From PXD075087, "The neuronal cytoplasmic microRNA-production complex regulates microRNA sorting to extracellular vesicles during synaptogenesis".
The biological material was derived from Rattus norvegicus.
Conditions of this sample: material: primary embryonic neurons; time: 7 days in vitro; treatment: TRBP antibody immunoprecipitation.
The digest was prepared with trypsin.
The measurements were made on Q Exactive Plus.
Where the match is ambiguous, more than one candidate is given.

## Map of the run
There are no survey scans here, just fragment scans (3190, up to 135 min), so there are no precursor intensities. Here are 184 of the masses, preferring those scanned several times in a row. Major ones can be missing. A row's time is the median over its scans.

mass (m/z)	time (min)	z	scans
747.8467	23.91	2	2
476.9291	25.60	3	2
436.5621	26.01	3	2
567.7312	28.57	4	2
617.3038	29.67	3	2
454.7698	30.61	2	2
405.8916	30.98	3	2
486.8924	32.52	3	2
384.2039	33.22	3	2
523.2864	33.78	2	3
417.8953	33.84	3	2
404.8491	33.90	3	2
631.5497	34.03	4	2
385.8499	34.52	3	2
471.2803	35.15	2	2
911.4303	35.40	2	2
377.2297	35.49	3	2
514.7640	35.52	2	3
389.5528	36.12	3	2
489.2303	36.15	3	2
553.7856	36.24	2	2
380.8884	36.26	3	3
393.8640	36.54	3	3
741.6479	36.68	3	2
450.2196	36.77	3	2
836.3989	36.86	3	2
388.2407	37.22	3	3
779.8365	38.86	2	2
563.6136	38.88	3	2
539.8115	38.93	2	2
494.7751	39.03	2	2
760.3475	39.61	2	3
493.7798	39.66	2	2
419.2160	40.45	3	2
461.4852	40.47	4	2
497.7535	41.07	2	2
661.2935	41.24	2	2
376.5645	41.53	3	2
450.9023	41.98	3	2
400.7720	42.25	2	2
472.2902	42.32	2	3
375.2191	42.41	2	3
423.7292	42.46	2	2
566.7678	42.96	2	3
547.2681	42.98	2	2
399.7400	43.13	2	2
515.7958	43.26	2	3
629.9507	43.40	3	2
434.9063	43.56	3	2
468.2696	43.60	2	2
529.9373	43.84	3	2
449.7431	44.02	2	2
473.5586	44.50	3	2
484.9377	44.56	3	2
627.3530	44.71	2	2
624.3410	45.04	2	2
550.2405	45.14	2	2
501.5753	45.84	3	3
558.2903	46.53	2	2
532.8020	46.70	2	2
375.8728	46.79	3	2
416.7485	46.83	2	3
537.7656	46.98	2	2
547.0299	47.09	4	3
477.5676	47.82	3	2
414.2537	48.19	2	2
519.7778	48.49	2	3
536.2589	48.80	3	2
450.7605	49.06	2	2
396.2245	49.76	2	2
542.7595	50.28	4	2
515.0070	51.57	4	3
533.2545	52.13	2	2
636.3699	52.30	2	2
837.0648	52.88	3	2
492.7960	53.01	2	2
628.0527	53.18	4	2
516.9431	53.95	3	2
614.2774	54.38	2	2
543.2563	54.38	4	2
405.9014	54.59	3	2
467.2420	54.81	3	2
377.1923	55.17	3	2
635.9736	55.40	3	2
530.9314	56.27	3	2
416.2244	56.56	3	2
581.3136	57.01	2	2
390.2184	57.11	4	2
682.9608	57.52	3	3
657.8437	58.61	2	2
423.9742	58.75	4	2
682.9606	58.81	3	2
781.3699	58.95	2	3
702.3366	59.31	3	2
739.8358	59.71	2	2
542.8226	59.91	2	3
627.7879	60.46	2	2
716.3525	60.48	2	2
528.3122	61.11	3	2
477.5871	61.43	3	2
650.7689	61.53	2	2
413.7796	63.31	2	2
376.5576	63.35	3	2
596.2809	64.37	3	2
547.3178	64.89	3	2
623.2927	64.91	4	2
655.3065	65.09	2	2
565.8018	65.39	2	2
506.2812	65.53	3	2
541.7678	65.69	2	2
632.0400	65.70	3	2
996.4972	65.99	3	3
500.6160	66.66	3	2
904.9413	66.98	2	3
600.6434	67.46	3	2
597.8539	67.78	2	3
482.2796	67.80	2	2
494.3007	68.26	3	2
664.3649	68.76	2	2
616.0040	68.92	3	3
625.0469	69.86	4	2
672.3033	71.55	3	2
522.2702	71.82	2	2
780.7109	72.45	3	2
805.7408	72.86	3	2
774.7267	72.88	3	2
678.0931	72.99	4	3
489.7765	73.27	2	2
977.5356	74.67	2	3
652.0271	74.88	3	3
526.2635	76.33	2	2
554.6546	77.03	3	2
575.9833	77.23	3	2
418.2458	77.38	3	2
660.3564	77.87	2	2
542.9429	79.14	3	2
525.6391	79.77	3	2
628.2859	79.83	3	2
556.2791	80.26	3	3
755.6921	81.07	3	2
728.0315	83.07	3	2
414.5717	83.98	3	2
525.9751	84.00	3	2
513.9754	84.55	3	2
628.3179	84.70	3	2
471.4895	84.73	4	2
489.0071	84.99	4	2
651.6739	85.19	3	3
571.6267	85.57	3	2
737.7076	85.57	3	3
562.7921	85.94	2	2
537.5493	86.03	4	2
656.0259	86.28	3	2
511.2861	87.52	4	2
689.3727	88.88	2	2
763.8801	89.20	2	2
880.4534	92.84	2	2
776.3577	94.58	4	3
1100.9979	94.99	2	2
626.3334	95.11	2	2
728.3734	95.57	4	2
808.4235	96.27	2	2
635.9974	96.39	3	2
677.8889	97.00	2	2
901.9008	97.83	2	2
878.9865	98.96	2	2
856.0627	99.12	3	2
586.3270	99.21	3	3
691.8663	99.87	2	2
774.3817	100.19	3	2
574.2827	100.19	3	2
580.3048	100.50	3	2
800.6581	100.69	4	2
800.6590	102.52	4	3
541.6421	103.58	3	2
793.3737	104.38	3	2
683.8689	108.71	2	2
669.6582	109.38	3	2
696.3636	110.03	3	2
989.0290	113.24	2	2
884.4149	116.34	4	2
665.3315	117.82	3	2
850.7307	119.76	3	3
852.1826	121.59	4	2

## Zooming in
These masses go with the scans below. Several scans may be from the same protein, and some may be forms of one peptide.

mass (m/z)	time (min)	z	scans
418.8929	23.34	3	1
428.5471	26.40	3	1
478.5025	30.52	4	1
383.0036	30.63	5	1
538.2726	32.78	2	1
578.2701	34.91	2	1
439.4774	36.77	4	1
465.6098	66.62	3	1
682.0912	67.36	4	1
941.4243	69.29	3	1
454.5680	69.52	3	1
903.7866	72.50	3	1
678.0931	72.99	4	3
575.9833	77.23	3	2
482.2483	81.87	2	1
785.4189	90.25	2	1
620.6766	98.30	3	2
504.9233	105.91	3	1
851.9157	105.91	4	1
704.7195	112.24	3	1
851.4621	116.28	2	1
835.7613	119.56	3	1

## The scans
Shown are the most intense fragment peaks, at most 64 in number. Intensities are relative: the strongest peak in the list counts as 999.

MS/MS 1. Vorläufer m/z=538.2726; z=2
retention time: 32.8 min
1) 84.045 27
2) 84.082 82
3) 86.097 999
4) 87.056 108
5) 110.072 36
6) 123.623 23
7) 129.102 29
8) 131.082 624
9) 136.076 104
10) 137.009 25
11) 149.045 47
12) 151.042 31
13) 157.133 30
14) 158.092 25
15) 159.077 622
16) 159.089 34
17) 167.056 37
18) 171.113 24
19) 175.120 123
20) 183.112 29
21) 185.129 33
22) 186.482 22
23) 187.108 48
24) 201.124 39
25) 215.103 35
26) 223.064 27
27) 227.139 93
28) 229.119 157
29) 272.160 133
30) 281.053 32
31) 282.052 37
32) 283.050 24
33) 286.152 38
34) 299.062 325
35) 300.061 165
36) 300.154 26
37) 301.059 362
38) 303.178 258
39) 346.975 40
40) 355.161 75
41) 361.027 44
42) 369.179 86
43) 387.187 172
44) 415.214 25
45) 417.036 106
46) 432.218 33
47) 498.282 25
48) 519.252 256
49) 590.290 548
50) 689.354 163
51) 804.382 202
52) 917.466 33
Sequence: SALDVASEQR (prob. 0.99)
From: SET binding factor 1 (Sbf1, M0RAP5)
Annotation:
84.045  imm E-H2O
86.097  imm L/I
131.082  a2+
157.133  internal AL-CO
158.092  y1-NH3+
159.077  b2+
171.113  internal VA
175.120  y1+
185.129  internal AL
187.108  internal DV-CO
201.124  internal LD-CO
215.103  internal DV
229.119  internal LD
272.160  b3+
286.152  y2-NH3+
300.154  internal ALD
303.178  y2+
369.179  b4-H2O+
387.187  b4+
432.218  y3+
519.252  y4+
590.290  y5+
689.354  y6+
804.382  y7+
917.466  y8+

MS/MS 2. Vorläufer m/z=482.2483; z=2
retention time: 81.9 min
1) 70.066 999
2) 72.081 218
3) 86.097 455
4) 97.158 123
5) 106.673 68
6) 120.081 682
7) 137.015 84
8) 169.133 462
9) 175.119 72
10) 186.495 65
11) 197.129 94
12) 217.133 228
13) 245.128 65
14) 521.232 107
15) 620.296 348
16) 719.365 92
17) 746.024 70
Sequence: FPVVC(cam)WR (prob. 0.98)
From: SET binding factor 1 (Sbf1, M0RAP5)
Annotation:
70.066  imm P
72.081  imm V
120.081  imm F
169.133  internal PV-CO
175.119  y1+
197.129  internal PV
217.133  a2+
245.128  b2+
521.232  y3+
620.296  y4+
719.365  y5+

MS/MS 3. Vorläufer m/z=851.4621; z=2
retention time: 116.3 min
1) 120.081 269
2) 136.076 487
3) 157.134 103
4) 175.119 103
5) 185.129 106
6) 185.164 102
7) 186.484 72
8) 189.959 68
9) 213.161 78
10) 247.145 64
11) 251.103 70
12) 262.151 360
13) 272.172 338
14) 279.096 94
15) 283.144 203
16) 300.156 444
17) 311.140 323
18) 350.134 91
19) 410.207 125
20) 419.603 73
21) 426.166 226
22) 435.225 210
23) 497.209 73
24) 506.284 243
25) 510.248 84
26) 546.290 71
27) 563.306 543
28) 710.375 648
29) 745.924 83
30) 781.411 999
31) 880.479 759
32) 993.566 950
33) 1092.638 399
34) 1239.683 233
Sequence: LADYFVLVAFGPHPR (prob. 0.99)
From: SET binding factor 1 (Sbf1, M0RAP5)
Annotation:
120.081  imm F
136.076  imm Y
157.134  a2+
175.119  y1+
185.129  b2+
185.164  internal VL-CO
213.161  internal VL
247.145  internal FV
251.103  internal DY-CO
272.172  y2+
279.096  internal DY
283.144  internal YF-CO
300.156  b3+
311.140  internal YF
350.134  internal ADY
410.207  internal YFV
426.166  internal DYF
506.284  y4+
563.306  y5+
710.375  y6+
781.411  y7+
880.479  y8+
993.566  y9+
1092.638  y10+

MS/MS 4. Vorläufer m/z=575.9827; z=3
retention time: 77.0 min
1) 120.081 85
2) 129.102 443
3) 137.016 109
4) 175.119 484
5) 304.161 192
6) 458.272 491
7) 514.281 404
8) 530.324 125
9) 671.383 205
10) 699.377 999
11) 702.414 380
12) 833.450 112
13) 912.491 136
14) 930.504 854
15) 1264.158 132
Sequence: RTTVPSGPPMTAILER (prob. 0.99)
From: SET binding factor 1 (Sbf1, M0RAP5)
Annotation:
175.119  y1+
304.161  y2+
458.272  b4+
514.281  y9++
530.324  y4+
671.383  a7+
699.377  b7+
702.414  y6+
833.450  y7+
912.491  y8-H2O+
930.504  y8+

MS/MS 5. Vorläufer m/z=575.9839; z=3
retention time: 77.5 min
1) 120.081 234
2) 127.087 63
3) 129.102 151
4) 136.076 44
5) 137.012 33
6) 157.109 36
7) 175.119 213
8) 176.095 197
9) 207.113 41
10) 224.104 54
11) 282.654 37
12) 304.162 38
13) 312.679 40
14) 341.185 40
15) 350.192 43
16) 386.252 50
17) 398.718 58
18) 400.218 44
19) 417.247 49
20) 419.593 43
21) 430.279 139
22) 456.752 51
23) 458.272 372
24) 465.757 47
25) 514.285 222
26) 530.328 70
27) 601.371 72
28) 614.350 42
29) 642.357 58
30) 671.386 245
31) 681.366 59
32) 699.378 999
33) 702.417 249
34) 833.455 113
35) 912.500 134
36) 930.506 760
Same precursor as scan 4. The peaks in common include that scan's b7+, y1+, y2+, y4+, y6+, y7+, y8+ and y9++.
Sequence: RTTVPSGPPMTAILER (prob. 0.99)
From: SET binding factor 1 (Sbf1, M0RAP5)
Annotation:
157.109  y1-H2O+
175.119  y1+
304.162  y2+
312.679  b6-H2O++
341.185  b7-H2O++
350.192  b7++
398.718  b8++
400.218  y3-NH3+
417.247  y3+
430.279  a4+
456.752  y8-H2O++
458.272  b4+
465.757  y8++
514.285  y9++
530.328  y4+
601.371  y5+
642.357  b6+
671.386  a7+
681.366  b7-H2O+
699.378  b7+
702.417  y6+
833.455  y7+
912.500  y8-H2O+
930.506  y8+

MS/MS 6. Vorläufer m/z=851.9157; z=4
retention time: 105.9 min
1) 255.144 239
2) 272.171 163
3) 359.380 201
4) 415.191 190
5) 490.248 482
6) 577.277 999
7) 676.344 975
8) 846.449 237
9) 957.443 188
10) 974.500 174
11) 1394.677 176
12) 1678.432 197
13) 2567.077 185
Sequence: AQNTPSPGQAQADSSSLEQEKYLQAVVSSMPR (prob. 0.60)
From: SET binding factor 1 (Sbf1, M0RAP5), if the peptide is right
Annotation:
255.144  y2-NH3+
272.171  y2+
415.191  b4+
490.248  y4+
577.277  y5+
676.344  y6+
846.449  y8+
974.500  y9+
1394.677  y26-H2O++

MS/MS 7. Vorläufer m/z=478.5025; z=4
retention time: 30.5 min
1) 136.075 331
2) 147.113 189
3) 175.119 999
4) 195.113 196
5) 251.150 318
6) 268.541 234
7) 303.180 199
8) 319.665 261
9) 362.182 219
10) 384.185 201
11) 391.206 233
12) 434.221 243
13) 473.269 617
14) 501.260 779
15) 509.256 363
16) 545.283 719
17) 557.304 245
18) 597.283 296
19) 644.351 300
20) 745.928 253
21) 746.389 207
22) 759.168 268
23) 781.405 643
Sequence: RC(cam)LAHELHLHVQQNR (prob. 0.99)
From: SET binding factor 1 (Sbf1, M0RAP5)
Annotation:
175.119  y1+
251.150  internal LH
319.665  b5++
384.185  b6++
391.206  y6++
473.269  a4+
501.260  b4+
509.256  b8++
545.283  y4+
644.351  y5+
781.405  y6+

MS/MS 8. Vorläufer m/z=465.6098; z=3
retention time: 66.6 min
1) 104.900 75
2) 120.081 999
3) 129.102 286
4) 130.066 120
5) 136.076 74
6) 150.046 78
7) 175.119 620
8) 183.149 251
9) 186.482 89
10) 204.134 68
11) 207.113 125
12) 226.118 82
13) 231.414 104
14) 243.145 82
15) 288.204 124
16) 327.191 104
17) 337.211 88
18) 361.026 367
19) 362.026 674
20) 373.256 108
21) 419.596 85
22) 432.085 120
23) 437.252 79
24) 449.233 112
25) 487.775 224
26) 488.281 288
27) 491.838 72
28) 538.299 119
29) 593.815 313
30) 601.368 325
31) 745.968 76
Sequence: NKNGVAPIIDVVR (prob. 0.90)
From: Large ribosomal subunit protein uL15 (Rpl27a, P18445)
Annotation:
175.119  y1+
226.118  b2-NH3+
243.145  b2+
373.256  y3+
488.281  y4+
601.368  y5+

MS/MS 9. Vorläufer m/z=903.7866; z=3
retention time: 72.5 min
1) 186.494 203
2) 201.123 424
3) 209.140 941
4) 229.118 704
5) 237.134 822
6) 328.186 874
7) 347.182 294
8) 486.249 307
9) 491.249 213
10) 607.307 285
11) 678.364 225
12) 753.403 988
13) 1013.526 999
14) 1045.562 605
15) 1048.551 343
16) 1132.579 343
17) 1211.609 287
Sequence: HVQELAEQLYKNENPYPAVAMHK (prob. 0.90)
From: SET binding factor 1 (Sbf1, M0RAP5)
Annotation:
209.140  a2+
237.134  b2+
347.182  b3-H2O+
486.249  y4+
607.307  internal PAVAMH
678.364  b6+
753.403  y7+
1013.526  y9+
1048.551  b9+
1211.609  b10+

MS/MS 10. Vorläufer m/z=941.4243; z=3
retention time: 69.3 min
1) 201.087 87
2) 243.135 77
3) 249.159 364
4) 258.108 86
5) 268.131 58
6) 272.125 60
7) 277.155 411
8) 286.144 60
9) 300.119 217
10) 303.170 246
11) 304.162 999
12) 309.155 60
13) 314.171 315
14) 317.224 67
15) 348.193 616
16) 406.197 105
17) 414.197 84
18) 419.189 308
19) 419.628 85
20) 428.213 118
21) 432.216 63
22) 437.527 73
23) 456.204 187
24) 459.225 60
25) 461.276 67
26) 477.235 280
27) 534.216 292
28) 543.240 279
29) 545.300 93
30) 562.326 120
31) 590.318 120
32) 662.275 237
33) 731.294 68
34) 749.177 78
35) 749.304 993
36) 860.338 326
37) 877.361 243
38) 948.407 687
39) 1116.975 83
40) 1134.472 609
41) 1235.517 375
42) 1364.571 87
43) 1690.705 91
Sequence: ALYLEPSDGVSPTQETGEAQSQDDER (prob. 0.99)
From: SET binding factor 1 (Sbf1, M0RAP5)
Annotation:
201.087  internal EA
243.135  internal LE
249.159  internal LY-CO
258.108  internal QE
272.125  internal DGV
277.155  internal LY
300.119  internal PSD
304.162  y2+
348.193  b3+
406.197  internal YLE
414.197  internal SPTQ
419.189  y3+
461.276  b4+
534.216  y4+
543.240  internal PSDGVS
562.326  a5+
590.318  b5+
662.275  y5+
731.294  y6-H2O+
749.304  y6+
860.338  y7-NH3+
877.361  y7+
948.407  y8+
1116.975  y21++
1134.472  y10+
1235.517  y11+
1364.571  y12+
1690.705  y15+

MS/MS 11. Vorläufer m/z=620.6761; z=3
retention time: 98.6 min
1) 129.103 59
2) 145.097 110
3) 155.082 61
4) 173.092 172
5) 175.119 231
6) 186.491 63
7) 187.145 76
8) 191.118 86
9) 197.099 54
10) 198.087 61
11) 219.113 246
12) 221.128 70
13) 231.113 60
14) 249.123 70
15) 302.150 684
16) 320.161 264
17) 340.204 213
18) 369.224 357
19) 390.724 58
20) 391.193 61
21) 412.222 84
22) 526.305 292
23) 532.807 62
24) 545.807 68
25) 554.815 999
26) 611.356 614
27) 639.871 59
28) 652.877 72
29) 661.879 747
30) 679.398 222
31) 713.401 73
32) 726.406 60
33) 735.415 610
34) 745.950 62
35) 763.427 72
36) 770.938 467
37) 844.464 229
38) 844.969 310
Sequence: ATFAFTLGSALTPGRPPR (prob. 0.99)
From: SET binding factor 1 (Sbf1, M0RAP5)
Annotation:
145.097  a2+
155.082  b2-H2O+
173.092  b2+
175.119  y1+
191.118  internal FA-CO
219.113  internal FA
221.128  internal TF-CO
231.113  internal TF-H2O
249.123  internal TF
302.150  b3-H2O+
320.161  b3+
340.204  y6++
369.224  y3+
390.724  y7++
391.193  b4+
526.305  y10++
545.807  y11-H2O++
554.815  y11++
611.356  y12++
652.877  y13-H2O++
661.879  y13++
679.398  y6+
726.406  y14-H2O++
735.415  y14++
763.427  y7-NH3+
770.938  y15++
844.464  y16++
844.969  y16++ 13C

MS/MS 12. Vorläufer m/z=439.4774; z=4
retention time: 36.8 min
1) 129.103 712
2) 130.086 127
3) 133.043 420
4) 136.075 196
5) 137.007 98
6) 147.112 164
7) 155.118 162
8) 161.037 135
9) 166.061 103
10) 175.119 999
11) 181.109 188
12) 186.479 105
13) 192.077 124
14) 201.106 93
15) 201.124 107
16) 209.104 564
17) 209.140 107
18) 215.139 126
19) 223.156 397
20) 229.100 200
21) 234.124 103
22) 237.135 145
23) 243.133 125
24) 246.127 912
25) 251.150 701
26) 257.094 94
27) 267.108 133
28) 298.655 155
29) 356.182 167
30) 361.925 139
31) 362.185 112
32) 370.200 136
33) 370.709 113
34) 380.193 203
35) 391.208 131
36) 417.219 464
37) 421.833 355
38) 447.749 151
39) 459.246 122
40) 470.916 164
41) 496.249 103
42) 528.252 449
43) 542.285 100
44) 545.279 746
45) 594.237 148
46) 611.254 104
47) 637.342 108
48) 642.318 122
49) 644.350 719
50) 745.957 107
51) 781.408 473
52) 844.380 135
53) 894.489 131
Against scan 7, this peptide measures about 156.10 Da lighter. Shared peaks include that scan's y1+, y4+, y5+, y6+ and y6++.
Sequence: C(cam)LAHELHLHVQQNR (prob. 0.99)
From: SET binding factor 1 (Sbf1, M0RAP5)
Annotation:
133.043  a1+
175.119  y1+
181.109  internal AH-CO
209.104  internal AH
209.140  internal HV-CO
215.139  internal EL-CO
223.156  internal LH-CO
237.135  internal HV
243.133  internal EL
246.127  a2+
251.150  internal LH
267.108  internal HE
362.185  internal HEL-H2O
380.193  internal HEL
391.208  y6++
417.219  y3+
447.749  y7++
470.916  y11+++
528.252  y4-NH3+
545.279  y4+
637.342  y10++
644.350  y5+
781.408  y6+
894.489  y7+

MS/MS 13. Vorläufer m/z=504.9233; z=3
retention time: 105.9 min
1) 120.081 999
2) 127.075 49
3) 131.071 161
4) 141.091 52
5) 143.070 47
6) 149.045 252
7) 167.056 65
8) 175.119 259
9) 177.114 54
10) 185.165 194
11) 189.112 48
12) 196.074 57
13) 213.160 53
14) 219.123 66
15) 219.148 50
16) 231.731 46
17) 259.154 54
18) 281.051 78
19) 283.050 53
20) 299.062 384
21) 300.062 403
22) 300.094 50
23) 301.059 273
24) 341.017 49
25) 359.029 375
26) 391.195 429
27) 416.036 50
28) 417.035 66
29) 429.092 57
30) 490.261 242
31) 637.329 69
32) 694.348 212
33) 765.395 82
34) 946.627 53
Sequence: VLEGMAFAGFVSER (prob. 0.99)
From: SET binding factor 1 (Sbf1, M0RAP5)
Annotation:
120.081  imm F
175.119  y1+
185.165  a2+
213.160  b2+
391.195  y3+
490.261  y4+
637.329  y5+
694.348  y6+
765.395  y7+

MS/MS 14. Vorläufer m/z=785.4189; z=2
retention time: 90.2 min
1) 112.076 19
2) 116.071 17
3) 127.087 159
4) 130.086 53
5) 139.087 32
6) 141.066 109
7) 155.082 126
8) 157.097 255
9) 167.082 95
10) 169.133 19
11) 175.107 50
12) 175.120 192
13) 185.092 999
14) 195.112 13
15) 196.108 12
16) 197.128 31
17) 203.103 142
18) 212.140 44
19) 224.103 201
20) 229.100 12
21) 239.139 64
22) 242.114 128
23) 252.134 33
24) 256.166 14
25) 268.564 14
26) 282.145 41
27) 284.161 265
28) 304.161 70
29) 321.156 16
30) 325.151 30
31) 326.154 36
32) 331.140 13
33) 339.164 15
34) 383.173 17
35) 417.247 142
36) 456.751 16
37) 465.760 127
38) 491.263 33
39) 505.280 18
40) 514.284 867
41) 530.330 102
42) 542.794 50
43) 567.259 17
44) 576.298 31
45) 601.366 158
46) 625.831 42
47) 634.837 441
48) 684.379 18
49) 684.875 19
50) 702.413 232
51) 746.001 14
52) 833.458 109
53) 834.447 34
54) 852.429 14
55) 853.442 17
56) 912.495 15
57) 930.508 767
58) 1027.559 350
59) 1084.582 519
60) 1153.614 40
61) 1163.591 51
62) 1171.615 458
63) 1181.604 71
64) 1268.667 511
Compared with scan 4, the neutral mass is about 156.10 Da lighter. Recurring here: scan 4's y1+, y2+, y4+, y6+, y7+, y8+ and y9++.
Sequence: TTVPSGPPMTAILER (prob. 0.99)
From: SET binding factor 1 (Sbf1, M0RAP5)
Annotation:
127.087  internal GP-CO
155.082  internal GP
169.133  internal VP-CO
175.107  a2+
175.120  y1+
185.092  b2-H2O+
195.112  internal PP
197.128  internal VP
203.103  b2+
224.103  internal PSG-H2O
229.100  internal PM
242.114  internal PSG
252.134  internal GPP
284.161  b3-H2O+
304.161  y2+
326.154  internal PPM
339.164  internal PSGP
383.173  internal GPPM
417.247  y3+
456.751  y8-H2O++
465.760  y8++
505.280  y9-H2O++
514.284  y9++
530.330  y4+
542.794  y10++
567.259  internal PSGPPM
601.366  y5+
625.831  y12-H2O++
634.837  y12++
702.413  y6+
833.458  y7+
912.495  y8-H2O+
930.508  y8+
1027.559  y9+
1084.582  y10+
1171.615  y11+
1268.667  y12+

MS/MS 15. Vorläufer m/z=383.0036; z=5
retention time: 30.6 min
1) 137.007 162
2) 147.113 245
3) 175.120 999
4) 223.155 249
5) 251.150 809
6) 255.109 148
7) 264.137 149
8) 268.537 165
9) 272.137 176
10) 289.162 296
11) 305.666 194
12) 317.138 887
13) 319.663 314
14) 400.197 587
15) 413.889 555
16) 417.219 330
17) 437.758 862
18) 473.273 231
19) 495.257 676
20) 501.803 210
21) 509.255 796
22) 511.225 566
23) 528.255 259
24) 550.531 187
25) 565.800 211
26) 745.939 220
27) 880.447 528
The same neutral mass as scan 7, at another charge and at about the same time. Shared peaks include scan 7's b5++, b8++ and y1+.
Sequence: RC(cam)LAHELHLHVQQNR (prob. 0.99)
From: SET binding factor 1 (Sbf1, M0RAP5)
Annotation:
175.120  y1+
223.155  internal LH-CO
251.150  internal LH
272.137  y2-NH3+
289.162  y2+
317.138  b2+
319.663  b5++
400.197  y3-NH3+
417.219  y3+
509.255  b8++
528.255  y4-NH3+
565.800  b9++
880.447  b7+

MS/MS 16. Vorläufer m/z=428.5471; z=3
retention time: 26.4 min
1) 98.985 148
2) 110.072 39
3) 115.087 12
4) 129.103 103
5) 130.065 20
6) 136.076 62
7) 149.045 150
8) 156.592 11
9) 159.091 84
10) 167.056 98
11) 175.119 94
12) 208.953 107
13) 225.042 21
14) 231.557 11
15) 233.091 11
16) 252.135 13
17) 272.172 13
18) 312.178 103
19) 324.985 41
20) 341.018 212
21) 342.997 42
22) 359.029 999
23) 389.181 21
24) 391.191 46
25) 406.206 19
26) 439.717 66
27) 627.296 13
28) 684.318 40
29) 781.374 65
Sequence: KYNPPGWEHR (prob. 0.99)
From: SET binding factor 1 (Sbf1, M0RAP5)
Annotation:
110.072  imm H
136.076  imm Y
156.592  y2++
159.091  imm W
175.119  y1+
252.135  b4++
312.178  y2+
389.181  b3-NH3+
391.191  y6++
406.206  b3+
439.717  y7++
627.296  y4+
684.318  y5+
781.374  y6+

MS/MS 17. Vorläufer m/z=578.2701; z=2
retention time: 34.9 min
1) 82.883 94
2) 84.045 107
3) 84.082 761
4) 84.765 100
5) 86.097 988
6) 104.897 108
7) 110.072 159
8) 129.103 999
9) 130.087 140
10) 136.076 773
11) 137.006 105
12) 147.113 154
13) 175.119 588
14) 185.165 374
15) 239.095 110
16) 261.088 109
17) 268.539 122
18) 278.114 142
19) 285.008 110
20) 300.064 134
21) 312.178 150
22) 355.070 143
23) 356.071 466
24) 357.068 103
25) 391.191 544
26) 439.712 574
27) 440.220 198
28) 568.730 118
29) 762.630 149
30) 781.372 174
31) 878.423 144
Against scan 16, this peptide measures about 128.09 Da lighter. Shared peaks include scan 16's y1+, y2+, y6+, y6++ and y7++. Shifted by that mass: scan 16's b3+ to 278.114 (b2+ here).
Sequence: YNPPGWEHR (prob. 0.95)
From: SET binding factor 1 (Sbf1, M0RAP5)
Annotation:
84.045  imm E-H2O
110.072  imm H
136.076  imm Y
175.119  y1+
261.088  b2-NH3+
278.114  b2+
312.178  y2+
391.191  y6++
439.712  y7++
781.372  y6+
878.423  y7+

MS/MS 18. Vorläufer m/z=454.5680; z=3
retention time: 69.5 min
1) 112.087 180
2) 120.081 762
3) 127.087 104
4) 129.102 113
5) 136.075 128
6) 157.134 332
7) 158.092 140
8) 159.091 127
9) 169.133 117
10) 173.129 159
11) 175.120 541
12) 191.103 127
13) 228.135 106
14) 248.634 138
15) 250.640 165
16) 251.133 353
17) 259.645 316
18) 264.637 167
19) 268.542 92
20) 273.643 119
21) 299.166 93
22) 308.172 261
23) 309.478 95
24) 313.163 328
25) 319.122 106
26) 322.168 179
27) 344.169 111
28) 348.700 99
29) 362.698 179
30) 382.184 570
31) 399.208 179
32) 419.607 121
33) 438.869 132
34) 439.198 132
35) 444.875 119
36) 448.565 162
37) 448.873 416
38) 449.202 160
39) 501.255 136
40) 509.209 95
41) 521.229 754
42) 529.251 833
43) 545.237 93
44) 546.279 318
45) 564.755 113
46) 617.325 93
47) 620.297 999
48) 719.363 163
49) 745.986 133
Against scan 2, the neutral mass is about 398.20 Da heavier. Shared peaks include that scan's y1+, y3+, y4+ and y5+.
Sequence: QNRFPVVC(cam)WR (prob. 0.99)
From: SET binding factor 1 (Sbf1, M0RAP5)
Annotation:
112.087  imm R-NH3
120.081  imm F
158.092  y1-NH3+
159.091  imm W
175.120  y1+
191.103  b3-H2O++
264.637  b4-H2O++
273.643  b4++
313.163  b5-H2O++
322.168  b5++
344.169  y2-NH3+
362.698  b6-H2O++
382.184  b3-NH3+
399.208  b3+
448.565  p-H2O+++
501.255  b8++
521.229  y3+
529.251  b4-NH3+
546.279  b4+
617.325  y9++
620.297  y4+
719.363  y5+

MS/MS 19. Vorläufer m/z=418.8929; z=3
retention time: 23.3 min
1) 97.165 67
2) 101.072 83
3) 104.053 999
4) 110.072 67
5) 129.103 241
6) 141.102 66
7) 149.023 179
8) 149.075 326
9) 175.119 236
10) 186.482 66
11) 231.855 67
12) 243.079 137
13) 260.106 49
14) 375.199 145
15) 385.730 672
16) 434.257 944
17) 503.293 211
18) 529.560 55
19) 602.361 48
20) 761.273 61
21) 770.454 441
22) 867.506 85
Sequence: MQGAPPAVKAER (prob. 0.99)
From: SET binding factor 1 (Sbf1, M0RAP5)
Annotation:
101.072  imm Q
104.053  imm M
175.119  y1+
243.079  b2-NH3+
260.106  b2+
375.199  y3+
385.730  y7++
434.257  y8++
503.293  y4+
602.361  y5+
770.454  y7+
867.506  y8+

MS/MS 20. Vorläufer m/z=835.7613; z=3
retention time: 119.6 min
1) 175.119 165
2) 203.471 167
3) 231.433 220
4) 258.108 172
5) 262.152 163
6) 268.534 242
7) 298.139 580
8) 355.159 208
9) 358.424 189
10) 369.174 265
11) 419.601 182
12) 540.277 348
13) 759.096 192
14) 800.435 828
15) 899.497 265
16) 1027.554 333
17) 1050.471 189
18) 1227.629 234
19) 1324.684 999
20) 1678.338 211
Sequence: EEGVGGSGGGPALLPAEGAVFLTTYR (prob. 0.90)
From: SET binding factor 1 (Sbf1, M0RAP5)
Annotation:
175.119  y1+
258.108  internal AEG
298.139  internal PAE
355.159  internal PAEG
540.277  y4+
800.435  y6+
899.497  y7+
1027.554  y9+
1050.471  b13-H2O+
1227.629  y11+
1324.684  y12+

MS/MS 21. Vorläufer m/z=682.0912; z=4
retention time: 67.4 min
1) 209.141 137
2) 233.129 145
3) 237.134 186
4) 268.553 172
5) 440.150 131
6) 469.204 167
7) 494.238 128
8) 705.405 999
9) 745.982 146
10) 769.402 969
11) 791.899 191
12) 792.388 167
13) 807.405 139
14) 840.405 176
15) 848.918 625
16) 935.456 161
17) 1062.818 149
Sequence: HVQELAEQLYKNENPYPAVAM(ox)HK (prob. 0.90)
From: SET binding factor 1 (Sbf1, M0RAP5)
Annotation:
209.141  a2+
237.134  b2+
494.238  b4+
705.405  y7-CH4SO+
769.402  y7+
791.899  b13++
807.405  b7+
840.405  b14-NH3++
848.918  b14++
935.456  b8+

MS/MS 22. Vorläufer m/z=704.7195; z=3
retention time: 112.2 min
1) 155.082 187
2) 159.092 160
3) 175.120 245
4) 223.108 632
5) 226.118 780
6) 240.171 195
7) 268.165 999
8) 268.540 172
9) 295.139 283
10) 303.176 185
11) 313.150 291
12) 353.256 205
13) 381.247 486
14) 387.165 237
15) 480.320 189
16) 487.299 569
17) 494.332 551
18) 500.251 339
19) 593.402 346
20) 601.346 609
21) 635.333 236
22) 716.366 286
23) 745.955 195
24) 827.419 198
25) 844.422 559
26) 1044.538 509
Sequence: SYPGLLIVPQSIQDNALQR (prob. 0.90)
From: SET binding factor 1 (Sbf1, M0RAP5)
Annotation:
155.082  internal PG
175.120  y1+
223.108  a2+
226.118  internal PQ
268.165  internal PGL
295.139  internal PQS-H2O
303.176  y2+
313.150  internal PQS
381.247  internal PGLL
387.165  b4-H2O+
487.299  y4+
494.332  internal PGLLI
500.251  b5-H2O+
593.402  internal PGLLIV
601.346  y5+
635.333  y11++
716.366  y6+
844.422  y7+
1044.538  y9+

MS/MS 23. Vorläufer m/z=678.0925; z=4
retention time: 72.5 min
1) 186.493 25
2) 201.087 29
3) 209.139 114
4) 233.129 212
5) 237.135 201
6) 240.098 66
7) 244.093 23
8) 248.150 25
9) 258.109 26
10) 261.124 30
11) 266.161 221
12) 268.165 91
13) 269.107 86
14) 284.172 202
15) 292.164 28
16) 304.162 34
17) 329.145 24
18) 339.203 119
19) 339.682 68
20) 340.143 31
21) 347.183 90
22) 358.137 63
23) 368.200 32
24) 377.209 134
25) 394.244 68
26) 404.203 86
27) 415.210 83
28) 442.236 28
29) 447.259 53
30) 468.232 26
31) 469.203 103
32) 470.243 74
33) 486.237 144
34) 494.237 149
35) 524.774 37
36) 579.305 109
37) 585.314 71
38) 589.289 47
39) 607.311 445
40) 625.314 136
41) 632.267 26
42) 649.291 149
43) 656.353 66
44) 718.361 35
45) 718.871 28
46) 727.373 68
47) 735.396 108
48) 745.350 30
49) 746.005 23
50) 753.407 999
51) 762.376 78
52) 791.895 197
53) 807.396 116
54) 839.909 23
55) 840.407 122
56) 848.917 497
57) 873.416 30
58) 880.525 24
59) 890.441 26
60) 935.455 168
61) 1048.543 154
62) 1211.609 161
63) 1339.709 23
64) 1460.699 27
Same neutral mass as scan 9, in a different charge state and at about the same time. The peaks in common include that scan's b2+, b9+, b10+ and y7+.
Sequence: HVQELAEQLYKNENPYPAVAMHK (prob. 0.99)
From: SET binding factor 1 (Sbf1, M0RAP5)
Annotation:
201.087  internal AE
209.139  a2+
233.129  internal PY-CO
237.135  b2+
240.098  internal QE-H2O
244.093  internal NE
258.109  internal QE
261.124  internal PY
266.161  y2-H2O+
268.165  internal PAV
269.107  internal MH
284.172  y2+
292.164  internal YK
304.162  b5++
329.145  internal AEQ
339.203  internal PAVA
339.682  b6++
340.143  internal AMH
347.183  b3-H2O+
358.137  internal NEN
377.209  y7++
404.203  b7++
415.210  y3+
468.232  b8++
470.243  internal PAVAM
494.237  b4+
524.774  b9++
585.314  y5+
607.311  b5+
656.353  y6+
718.361  b12-H2O++
718.871  b12-NH3++
727.373  b12++
753.407  y7+
791.895  b13++
807.396  b7+
839.909  b14-H2O++
840.407  b14-NH3++
848.917  b14++
935.455  b8+
1048.543  b9+
1211.609  b10+
1339.709  b11+

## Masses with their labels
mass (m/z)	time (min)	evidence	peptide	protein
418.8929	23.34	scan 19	MQGAPPAVKAER	Sbf1
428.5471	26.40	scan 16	KYNPPGWEHR	Sbf1
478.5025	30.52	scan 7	RC(cam)LAHELHLHVQQNR	Sbf1
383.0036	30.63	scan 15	RC(cam)LAHELHLHVQQNR	Sbf1
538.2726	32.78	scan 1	SALDVASEQR	Sbf1
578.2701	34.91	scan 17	YNPPGWEHR	Sbf1
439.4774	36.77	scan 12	C(cam)LAHELHLHVQQNR	Sbf1
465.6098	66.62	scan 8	NKNGVAPIIDVVR	Rpl27a
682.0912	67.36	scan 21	HVQELAEQLYKNENPYPAVAM(ox)HK	Sbf1
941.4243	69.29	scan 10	ALYLEPSDGVSPTQETGEAQSQDDER	Sbf1
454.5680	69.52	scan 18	QNRFPVVC(cam)WR	Sbf1
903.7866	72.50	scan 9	HVQELAEQLYKNENPYPAVAMHK	Sbf1
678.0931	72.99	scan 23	HVQELAEQLYKNENPYPAVAMHK	Sbf1
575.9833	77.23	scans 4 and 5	RTTVPSGPPMTAILER	Sbf1
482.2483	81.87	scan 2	FPVVC(cam)WR	Sbf1
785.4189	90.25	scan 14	TTVPSGPPMTAILER	Sbf1
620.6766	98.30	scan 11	ATFAFTLGSALTPGRPPR	Sbf1
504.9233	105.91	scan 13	VLEGMAFAGFVSER	Sbf1
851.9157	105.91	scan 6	AQNTPSPGQAQADSSSLEQEKYLQAVVSSMPR (uncertain)	Sbf1, if the peptide is right
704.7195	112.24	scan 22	SYPGLLIVPQSIQDNALQR	Sbf1
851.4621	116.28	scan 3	LADYFVLVAFGPHPR	Sbf1
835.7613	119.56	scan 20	EEGVGGSGGGPALLPAEGAVFLTTYR	Sbf1

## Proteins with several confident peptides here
- Scans 1, 2, 3, 4, 5, 7, 9, 10, 11, 12, 13, 14, 15, 16, 17, 18, 19, 20, 21, 22 and 23: 17 peptides of SET binding factor 1 (Sbf1, M0RAP5). These scans cover residues 4-18, 419-432, 466-488, 524-551, 599-613, 696-731, 910-935, 1022-1039, 1072-1081, 1164-1182 and 1189-1198 of its 1893 residues. Scan 6 may belong here too.